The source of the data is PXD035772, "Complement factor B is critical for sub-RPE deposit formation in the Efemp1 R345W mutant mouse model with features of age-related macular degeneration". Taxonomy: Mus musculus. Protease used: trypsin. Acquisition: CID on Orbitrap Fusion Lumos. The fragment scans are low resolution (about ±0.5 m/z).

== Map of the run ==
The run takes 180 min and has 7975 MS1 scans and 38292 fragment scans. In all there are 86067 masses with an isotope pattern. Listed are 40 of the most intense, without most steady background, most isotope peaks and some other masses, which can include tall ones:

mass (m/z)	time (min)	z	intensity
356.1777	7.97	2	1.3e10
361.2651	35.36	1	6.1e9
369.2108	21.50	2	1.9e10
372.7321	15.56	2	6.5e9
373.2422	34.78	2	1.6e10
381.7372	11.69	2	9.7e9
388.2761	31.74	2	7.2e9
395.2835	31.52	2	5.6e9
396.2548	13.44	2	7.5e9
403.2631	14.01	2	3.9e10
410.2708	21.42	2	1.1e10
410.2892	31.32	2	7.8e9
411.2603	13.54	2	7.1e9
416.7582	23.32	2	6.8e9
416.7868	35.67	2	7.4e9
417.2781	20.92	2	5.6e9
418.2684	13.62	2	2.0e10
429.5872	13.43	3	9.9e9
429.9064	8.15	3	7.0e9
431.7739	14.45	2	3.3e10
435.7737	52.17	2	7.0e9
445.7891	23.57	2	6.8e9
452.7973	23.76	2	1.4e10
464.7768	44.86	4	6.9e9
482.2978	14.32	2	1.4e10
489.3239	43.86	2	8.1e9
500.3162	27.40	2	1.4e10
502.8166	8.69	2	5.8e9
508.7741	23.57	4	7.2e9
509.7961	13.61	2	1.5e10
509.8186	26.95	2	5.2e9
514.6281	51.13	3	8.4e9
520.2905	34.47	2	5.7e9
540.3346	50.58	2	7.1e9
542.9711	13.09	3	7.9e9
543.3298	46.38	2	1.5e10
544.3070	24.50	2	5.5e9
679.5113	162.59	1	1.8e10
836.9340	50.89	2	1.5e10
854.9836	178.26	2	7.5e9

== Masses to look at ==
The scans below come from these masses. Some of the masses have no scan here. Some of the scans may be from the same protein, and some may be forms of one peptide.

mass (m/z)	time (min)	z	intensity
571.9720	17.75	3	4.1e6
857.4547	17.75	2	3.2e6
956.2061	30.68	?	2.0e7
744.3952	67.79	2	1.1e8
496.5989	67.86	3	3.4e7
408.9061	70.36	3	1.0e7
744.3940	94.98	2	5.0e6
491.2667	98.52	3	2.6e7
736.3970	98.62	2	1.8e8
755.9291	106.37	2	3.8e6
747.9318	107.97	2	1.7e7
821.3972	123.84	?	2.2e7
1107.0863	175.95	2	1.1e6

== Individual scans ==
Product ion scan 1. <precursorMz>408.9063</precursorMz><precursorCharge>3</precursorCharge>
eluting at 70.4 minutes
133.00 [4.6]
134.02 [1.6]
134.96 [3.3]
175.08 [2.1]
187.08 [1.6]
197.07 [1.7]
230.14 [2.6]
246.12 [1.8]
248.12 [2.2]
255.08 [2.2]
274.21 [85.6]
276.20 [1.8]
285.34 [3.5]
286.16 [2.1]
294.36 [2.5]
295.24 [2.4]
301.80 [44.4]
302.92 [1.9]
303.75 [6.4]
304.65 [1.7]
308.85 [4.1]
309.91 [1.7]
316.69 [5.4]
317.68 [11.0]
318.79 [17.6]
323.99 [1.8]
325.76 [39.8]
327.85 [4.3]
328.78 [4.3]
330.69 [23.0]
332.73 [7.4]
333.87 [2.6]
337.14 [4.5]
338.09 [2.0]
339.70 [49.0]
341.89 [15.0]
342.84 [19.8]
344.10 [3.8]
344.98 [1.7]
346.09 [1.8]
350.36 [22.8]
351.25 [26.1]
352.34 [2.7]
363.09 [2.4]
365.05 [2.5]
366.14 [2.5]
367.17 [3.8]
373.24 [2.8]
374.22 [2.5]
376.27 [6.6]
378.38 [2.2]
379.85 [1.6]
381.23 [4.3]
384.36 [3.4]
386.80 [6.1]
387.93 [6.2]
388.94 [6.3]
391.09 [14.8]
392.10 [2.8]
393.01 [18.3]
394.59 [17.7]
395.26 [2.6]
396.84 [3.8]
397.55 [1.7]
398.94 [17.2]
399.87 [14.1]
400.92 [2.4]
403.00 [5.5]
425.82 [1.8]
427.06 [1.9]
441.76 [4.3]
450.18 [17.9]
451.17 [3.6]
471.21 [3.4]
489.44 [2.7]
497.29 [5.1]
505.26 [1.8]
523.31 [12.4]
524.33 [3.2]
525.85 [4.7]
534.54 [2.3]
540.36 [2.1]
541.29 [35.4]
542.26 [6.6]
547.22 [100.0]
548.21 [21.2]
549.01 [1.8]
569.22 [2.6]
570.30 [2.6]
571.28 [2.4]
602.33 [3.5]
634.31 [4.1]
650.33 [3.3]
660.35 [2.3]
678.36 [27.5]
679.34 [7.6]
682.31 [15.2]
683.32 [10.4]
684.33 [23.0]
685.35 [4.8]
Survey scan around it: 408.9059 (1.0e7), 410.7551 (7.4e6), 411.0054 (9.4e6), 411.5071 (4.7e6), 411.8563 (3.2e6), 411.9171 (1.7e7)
Ions assigned:
mz,ion
175.08,y1 +R
450.18,y4 +GFA
547.22,y5 +P
274.21,y5^2
684.33,y6 +H
342.84,y6^2
541.29,b3 +[TMT6plex]-LPT
678.36,b4 +H
339.70,b4^2
523.31,b3-18
330.69,b4-18^2
393.01,y7^2 or y3
451.17,y4 isotope
524.33,b3-18 isotope
542.26,b3 isotope
548.21,y5 isotope
679.34,b4 isotope
685.35,y6 isotope
Leading candidate: [TMT6plex]-LPTHPGFAR
Assignment confidence: firm, 99%
Close rivals: n/a
From: 480-kDa ankyrinG (Ank3, W6PPR4)

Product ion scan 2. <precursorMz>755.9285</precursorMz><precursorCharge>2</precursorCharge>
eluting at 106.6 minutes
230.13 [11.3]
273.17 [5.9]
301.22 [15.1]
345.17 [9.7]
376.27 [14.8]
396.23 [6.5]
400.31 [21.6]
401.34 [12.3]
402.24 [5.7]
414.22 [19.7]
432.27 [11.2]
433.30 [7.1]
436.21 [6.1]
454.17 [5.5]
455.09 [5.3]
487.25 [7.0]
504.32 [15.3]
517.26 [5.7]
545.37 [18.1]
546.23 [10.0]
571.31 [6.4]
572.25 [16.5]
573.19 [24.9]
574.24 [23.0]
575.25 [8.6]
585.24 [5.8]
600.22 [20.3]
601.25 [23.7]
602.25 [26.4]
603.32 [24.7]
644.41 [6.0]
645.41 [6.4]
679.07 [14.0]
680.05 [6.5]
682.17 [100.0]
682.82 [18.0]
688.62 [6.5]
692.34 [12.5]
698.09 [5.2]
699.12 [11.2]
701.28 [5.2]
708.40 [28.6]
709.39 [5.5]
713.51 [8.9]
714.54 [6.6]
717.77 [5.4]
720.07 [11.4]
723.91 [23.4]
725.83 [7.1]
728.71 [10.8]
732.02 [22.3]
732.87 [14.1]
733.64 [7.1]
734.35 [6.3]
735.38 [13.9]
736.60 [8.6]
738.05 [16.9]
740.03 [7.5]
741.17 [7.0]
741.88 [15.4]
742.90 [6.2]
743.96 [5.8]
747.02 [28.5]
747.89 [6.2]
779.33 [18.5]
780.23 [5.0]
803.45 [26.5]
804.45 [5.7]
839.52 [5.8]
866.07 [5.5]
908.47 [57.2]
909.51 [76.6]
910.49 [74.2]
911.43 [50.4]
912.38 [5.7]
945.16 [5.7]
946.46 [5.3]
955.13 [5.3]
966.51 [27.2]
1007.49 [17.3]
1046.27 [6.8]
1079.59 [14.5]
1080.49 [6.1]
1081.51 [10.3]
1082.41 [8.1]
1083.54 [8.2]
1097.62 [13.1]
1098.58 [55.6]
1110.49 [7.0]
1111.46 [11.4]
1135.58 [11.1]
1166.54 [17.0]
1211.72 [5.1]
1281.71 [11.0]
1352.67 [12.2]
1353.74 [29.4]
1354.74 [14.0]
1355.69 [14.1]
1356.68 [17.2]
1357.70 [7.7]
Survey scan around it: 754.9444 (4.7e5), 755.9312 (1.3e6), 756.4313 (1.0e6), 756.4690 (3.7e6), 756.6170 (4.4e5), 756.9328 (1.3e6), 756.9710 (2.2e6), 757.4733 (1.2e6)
Ions assigned:
mz,ion
376.27,y1 +K[TMT6plex]
504.32,y2 +Q
803.45,y5 +AEV
966.51,y6 +Y
1079.59,y7 +L
1166.54,y8 +S
345.17,b1 +[TMT6plex]-D
432.27,b2 +S
545.37,b3 +L
708.40,b4 +Y
779.33,b5 +A
908.47,b6 +E
1007.49,b7 +V
1135.58,b8 +Q
487.25,y2-17
414.22,b2-18
517.26,a3
747.02,p-18^2
709.39,b4 isotope
780.23,b5 isotope
804.45,y5 isotope
1080.49,y7 isotope
Leading candidate: [TMT6plex]-DSLYAEVQK[TMT6plex]
Assignment confidence: firm, 99%
Close rivals: n/a
From: Nuclear receptor ROR-alpha (Rora, P51448) (or a close relative)

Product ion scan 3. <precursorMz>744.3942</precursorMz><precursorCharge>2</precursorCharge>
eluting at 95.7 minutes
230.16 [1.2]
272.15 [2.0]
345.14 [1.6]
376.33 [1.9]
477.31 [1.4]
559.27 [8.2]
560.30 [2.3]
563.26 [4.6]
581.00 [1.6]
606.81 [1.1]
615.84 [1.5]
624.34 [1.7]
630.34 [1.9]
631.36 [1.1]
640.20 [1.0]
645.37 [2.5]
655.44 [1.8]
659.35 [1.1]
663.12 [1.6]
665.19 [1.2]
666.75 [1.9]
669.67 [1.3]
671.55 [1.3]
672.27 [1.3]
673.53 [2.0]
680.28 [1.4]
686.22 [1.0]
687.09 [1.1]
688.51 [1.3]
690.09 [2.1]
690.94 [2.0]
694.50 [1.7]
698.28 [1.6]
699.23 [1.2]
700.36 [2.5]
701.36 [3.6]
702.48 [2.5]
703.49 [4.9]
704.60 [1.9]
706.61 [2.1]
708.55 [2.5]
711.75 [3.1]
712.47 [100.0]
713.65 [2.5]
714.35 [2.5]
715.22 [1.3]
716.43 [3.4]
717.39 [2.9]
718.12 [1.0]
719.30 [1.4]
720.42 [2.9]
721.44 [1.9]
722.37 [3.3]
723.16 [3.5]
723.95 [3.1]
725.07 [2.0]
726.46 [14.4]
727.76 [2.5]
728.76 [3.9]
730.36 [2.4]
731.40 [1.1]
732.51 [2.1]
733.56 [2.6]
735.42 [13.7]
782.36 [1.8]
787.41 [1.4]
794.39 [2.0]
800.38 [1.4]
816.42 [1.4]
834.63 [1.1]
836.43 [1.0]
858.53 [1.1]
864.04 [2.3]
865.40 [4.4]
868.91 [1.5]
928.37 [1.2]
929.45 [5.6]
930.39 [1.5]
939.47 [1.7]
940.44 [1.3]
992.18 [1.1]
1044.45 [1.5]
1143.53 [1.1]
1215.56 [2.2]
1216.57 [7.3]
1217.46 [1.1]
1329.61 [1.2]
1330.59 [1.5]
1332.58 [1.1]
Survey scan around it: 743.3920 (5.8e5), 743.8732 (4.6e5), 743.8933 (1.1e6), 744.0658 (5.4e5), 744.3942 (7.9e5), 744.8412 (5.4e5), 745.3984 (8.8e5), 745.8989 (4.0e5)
Ions assigned:
mz,ion
929.45,y6
559.27,b3 +[TMT6plex]-DVD
701.36,b5 +AA
735.42,p-18^2
560.30,b3 isotope
930.39,y6 isotope
Leading candidate: [TMT6plex]-DVDAAYM[Oxidation]TK[TMT6plex]
Assignment confidence: good, 90%
Close rivals: n/a
From: Keratin, type II cytoskeletal 6B (Krt6b, Q9Z331) (or a close relative)

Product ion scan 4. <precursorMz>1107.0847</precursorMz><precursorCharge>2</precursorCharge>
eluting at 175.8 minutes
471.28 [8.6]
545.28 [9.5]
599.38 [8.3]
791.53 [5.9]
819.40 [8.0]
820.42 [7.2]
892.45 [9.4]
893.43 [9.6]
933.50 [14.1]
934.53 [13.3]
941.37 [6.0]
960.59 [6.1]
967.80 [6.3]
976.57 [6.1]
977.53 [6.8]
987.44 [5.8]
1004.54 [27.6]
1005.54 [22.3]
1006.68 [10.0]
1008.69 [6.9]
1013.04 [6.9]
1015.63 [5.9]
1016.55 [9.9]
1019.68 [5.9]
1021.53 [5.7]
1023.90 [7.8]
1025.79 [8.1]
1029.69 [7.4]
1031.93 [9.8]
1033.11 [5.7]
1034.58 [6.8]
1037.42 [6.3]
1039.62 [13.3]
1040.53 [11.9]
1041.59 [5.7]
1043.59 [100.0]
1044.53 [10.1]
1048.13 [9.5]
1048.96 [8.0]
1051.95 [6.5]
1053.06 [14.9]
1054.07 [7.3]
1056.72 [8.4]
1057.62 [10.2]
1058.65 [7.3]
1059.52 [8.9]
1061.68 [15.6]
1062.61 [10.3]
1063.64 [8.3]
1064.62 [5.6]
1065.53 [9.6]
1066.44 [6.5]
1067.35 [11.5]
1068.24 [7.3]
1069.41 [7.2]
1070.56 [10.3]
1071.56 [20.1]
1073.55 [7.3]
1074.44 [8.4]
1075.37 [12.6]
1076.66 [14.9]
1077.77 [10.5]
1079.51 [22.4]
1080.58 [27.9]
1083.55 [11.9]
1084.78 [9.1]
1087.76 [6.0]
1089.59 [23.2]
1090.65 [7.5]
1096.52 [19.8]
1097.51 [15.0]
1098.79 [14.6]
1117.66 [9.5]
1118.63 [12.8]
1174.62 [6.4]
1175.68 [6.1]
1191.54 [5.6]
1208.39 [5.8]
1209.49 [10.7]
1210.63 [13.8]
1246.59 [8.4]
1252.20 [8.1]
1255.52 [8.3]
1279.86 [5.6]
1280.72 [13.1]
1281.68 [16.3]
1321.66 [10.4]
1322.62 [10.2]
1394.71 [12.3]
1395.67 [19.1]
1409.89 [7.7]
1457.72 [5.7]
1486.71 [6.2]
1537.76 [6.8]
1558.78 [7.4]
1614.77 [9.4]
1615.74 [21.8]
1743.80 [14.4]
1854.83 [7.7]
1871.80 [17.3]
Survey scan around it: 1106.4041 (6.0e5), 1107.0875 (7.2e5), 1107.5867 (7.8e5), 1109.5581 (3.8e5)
Ions assigned:
mz,ion
892.45,y8
1039.62,y9 +F
1096.52,y10 +G
1280.72,y12 +AI
1394.71,y13 +N
1614.77,y15 +GY
471.28,b2 +[TMT6plex]-LQ
599.38,b3 +Q
819.40,b5 +GY
933.50,b6 +N
1004.54,b7 +A
1117.66,b8 +I
1174.62,b9 +G
1321.66,b10 +F
545.28,y4-18
1021.53,y9-18
1079.51,y10-17
1191.54,y11-18
987.44,b7-17
791.53,a5
976.57,a7
1089.59,a8
1005.54,b7 isotope
1097.51,y10 isotope
1322.62,b10 isotope
Leading candidate: [TMT6plex]-LQQGYNAIGFSQGGQFLR
Assignment confidence: good, 90%
Close rivals: n/a
From: Palmitoyl-protein thioesterase 1 (Ppt1, O88531)

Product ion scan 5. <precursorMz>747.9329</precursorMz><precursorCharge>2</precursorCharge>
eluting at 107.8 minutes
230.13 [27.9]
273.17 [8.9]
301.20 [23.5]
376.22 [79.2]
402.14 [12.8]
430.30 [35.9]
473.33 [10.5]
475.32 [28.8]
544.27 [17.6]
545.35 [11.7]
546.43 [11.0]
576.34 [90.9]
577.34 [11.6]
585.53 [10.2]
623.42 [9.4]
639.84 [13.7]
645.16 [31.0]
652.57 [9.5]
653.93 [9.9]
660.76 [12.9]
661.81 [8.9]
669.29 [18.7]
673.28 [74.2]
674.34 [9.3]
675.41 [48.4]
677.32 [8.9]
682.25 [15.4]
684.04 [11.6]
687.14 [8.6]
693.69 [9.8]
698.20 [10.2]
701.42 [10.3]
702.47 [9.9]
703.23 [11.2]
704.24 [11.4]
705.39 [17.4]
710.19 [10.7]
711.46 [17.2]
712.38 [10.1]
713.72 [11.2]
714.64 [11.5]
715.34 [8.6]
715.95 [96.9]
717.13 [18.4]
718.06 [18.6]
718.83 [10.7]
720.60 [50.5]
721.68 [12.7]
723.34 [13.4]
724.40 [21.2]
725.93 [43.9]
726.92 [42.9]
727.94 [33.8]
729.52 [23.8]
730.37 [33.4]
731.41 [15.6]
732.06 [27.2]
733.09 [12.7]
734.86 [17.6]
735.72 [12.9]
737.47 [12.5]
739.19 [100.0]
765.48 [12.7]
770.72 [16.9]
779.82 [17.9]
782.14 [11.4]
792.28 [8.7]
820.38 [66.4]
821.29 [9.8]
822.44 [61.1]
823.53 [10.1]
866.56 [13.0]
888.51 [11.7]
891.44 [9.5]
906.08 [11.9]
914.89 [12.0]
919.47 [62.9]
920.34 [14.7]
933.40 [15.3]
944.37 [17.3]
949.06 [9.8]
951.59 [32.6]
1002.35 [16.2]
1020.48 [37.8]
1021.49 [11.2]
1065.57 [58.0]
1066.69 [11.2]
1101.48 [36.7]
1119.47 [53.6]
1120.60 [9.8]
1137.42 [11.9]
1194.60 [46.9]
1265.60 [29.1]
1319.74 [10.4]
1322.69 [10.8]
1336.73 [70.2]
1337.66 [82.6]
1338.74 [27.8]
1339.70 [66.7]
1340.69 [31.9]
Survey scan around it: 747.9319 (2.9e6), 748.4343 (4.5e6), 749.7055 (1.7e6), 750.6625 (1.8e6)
Ions assigned:
mz,ion
376.22,y1 +K[TMT6plex]
475.32,y2 +V
576.34,y3 +T
675.41,y4 +V
822.44,y5 +F
951.59,y6 +E
1065.57,y7 +N
1194.60,y8 +E
301.20,b1 +[TMT6plex]-A
430.30,b2 +E
544.27,b3 +N
673.28,b4 +E
820.38,b5 +F
919.47,b6 +V
1020.48,b7 +T
1119.47,b8 +V
273.17,a1
402.14,a2
739.19,p-18^2
577.34,y3 isotope
674.34,b4 isotope
821.29,b5 isotope
823.53,y5 isotope
920.34,b6 isotope
1021.49,b7 isotope
1066.69,y7 isotope
1120.60,b8 isotope
Leading candidate: [TMT6plex]-AENEFVTVK[TMT6plex]
Assignment confidence: firm, 99%
Close rivals: n/a
From: Keratin, type II cytoskeletal 6B (Krt6b, Q9Z331) (or a close relative)

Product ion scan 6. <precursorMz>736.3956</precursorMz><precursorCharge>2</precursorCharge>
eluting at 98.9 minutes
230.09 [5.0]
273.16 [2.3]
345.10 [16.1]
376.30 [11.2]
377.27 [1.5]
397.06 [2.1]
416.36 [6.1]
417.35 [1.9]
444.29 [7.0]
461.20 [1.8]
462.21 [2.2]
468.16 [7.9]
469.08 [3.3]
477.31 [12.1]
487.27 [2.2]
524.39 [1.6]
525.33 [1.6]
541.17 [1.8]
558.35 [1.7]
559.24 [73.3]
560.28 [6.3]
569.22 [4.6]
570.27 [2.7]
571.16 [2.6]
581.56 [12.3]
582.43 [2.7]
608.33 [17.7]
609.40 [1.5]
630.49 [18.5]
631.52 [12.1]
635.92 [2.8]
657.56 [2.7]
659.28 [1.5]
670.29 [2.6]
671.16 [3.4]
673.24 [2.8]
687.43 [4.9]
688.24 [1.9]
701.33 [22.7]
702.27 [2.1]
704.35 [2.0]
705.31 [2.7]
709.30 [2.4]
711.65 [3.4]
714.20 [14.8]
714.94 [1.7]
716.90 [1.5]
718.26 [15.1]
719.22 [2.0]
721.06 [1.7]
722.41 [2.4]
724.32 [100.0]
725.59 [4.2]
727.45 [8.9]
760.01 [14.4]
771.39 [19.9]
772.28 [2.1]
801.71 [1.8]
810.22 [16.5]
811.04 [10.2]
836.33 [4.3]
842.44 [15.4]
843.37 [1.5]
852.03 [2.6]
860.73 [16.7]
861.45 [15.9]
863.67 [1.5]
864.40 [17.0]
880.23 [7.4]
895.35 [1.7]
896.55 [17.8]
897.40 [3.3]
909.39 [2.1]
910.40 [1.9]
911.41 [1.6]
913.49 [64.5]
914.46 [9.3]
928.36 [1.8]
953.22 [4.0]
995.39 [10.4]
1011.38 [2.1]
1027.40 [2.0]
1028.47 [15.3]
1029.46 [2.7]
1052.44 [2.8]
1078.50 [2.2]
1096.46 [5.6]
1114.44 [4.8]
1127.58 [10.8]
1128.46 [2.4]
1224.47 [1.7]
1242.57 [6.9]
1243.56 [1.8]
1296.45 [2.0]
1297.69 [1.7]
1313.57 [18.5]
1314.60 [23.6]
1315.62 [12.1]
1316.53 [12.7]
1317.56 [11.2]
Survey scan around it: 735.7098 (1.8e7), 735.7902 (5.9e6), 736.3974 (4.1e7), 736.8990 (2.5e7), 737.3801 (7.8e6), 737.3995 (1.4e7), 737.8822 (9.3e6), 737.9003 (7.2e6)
Against scan 3, this peptide measures about 16.00 Da lighter. Recurring here: scan 3's b3 and b5. Moved by the same mass: scan 3's y6 to 913.49.
Ions assigned:
mz,ion
376.30,y1 +K[TMT6plex]
477.31,y2 +T
608.33,y3 +M
771.39,y4 +Y
842.44,y5 +A
913.49,y6 +A
1028.47,y7 +D
1127.58,y8 +V
345.10,b1 +[TMT6plex]-D
444.29,b2 +V
559.24,b3 +D
701.33,b5 +AA
864.40,b6 +Y
995.39,b7 +M
1096.46,b8 +T
1011.38,y7-17
1078.50,b8-18
416.36,a2
727.45,p-18^2
377.27,y1 isotope
560.28,b3 isotope
609.40,y3 isotope
702.27,b5 isotope
772.28,y4 isotope
843.37,y5 isotope
914.46,y6 isotope
1029.46,y7 isotope
1128.46,y8 isotope
Leading candidate: [TMT6plex]-DVDAAYMTK[TMT6plex]
Assignment confidence: firm, 99%
Close rivals: n/a
From: Keratin, type II cytoskeletal 6B (Krt6b, Q9Z331) (or a close relative)

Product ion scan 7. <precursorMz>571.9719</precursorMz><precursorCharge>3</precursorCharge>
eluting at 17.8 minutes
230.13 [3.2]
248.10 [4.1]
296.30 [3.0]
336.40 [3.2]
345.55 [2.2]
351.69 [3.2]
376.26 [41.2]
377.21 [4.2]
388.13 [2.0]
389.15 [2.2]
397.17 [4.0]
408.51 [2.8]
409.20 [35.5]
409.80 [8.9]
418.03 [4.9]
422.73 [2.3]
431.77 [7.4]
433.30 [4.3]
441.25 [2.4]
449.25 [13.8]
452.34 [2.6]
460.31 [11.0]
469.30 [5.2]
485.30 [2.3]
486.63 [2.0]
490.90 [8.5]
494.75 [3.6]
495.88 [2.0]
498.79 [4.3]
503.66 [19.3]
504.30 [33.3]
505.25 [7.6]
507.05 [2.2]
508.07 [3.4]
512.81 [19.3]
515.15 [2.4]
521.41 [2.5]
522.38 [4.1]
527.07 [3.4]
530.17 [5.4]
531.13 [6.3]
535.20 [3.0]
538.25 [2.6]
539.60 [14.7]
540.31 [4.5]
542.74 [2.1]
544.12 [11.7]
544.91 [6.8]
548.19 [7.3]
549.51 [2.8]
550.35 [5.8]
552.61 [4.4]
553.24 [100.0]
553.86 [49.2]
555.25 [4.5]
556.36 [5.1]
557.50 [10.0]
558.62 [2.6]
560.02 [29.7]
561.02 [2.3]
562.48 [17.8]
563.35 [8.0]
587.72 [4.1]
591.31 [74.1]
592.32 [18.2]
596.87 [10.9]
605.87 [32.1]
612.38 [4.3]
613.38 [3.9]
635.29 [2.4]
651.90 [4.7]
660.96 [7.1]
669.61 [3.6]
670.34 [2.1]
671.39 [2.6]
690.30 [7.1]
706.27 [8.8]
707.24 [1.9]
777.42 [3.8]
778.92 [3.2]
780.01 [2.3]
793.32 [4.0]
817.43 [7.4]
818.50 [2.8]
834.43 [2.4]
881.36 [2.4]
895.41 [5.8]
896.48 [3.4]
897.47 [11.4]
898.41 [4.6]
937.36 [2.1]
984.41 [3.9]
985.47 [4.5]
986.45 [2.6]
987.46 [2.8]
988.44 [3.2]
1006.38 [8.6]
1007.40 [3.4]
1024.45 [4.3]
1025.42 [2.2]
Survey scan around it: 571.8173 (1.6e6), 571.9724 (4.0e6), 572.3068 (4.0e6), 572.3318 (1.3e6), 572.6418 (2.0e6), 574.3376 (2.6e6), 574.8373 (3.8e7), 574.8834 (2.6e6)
Ions assigned:
mz,ion
376.26,y1 +K[TMT6plex]
504.30,y2 +Q
591.31,y3 +S
777.42,y5 +SV
834.43,y6 +G
548.19,b4
635.29,b5 +S
706.27,b6 +A
793.32,b7 +S
937.36,b9 +SG
1024.45,b10 +S
512.81,b10^2
562.48,b11^2 +V
605.87,b12^2 +S
460.31,b9-18^2
1006.38,b10-18
503.66,b10-18^2
553.24,b11-18^2
596.87,b12-18^2
377.21,y1 isotope
505.25,y2 isotope
592.32,y3 isotope
707.24,b6 isotope
1007.40,b10-18 isotope
1025.42,b10 isotope
Leading candidate: [TMT6plex]-SSSGSASSGSVSQK[TMT6plex]
Assignment confidence: firm, 99%
Close rivals: n/a
From: Mediator of RNA polymerase II transcription subunit 1 (Med1, Q925J9)

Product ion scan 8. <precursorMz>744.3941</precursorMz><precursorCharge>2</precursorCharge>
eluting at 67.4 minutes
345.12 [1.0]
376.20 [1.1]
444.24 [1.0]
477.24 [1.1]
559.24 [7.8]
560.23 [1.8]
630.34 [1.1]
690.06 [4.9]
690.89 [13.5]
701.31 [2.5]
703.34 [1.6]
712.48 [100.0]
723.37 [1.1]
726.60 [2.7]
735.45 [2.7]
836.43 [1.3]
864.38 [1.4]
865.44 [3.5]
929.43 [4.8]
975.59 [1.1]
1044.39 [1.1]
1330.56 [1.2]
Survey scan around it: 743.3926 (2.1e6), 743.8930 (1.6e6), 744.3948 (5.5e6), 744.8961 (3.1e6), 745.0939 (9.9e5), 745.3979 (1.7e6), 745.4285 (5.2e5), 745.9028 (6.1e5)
The same precursor as scan 3, but 28 min earlier. Shared peaks include scan 3's b3, b5 and y6.
Ions assigned:
mz,ion
376.20,y1 +K[TMT6plex]
477.24,y2 +T
929.43,y6
345.12,b1 +[TMT6plex]-D
444.24,b2 +V
559.24,b3 +D
630.34,b4 +A
701.31,b5 +A
864.38,b6 +Y
735.45,p-18^2
560.23,b3 isotope
Leading candidate: [TMT6plex]-DVDAAYM[Oxidation]TK[TMT6plex]
Assignment confidence: good, 90%
Close rivals: n/a
From: Keratin, type II cytoskeletal 6B (Krt6b, Q9Z331) (or a close relative)

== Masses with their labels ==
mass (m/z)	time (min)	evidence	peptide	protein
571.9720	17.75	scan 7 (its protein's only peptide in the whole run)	[TMT6plex]-SSSGSASSGSVSQK[TMT6plex]	Med1 (rests on one peptide)
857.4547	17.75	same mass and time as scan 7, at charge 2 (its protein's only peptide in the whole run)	[TMT6plex]-SSSGSASSGSVSQK[TMT6plex]	Med1 (rests on one peptide)
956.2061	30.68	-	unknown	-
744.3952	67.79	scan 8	[TMT6plex]-DVDAAYM[Oxidation]TK[TMT6plex]	Krt6b (or a close relative)
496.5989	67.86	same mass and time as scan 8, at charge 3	[TMT6plex]-DVDAAYM[Oxidation]TK[TMT6plex]	Krt6b (or a close relative)
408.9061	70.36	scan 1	[TMT6plex]-LPTHPGFAR	Ank3
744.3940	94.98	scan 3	[TMT6plex]-DVDAAYM[Oxidation]TK[TMT6plex]	Krt6b (or a close relative)
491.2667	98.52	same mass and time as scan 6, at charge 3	[TMT6plex]-DVDAAYMTK[TMT6plex]	Krt6b (or a close relative)
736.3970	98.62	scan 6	[TMT6plex]-DVDAAYMTK[TMT6plex]	Krt6b (or a close relative)
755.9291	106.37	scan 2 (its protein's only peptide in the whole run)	[TMT6plex]-DSLYAEVQK[TMT6plex]	Rora (or a close relative) (rests on one peptide)
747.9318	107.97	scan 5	[TMT6plex]-AENEFVTVK[TMT6plex]	Krt6b (or a close relative)
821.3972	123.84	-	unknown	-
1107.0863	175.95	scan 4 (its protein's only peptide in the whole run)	[TMT6plex]-LQQGYNAIGFSQGGQFLR	Ppt1 (rests on one peptide)

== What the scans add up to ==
- Scans 3, 5, 6 and 8: 2 peptides of Keratin, type II cytoskeletal 6B (Krt6b, Q9Z331). These scans cover residues 260-268 and 270-278 of its 562 residues.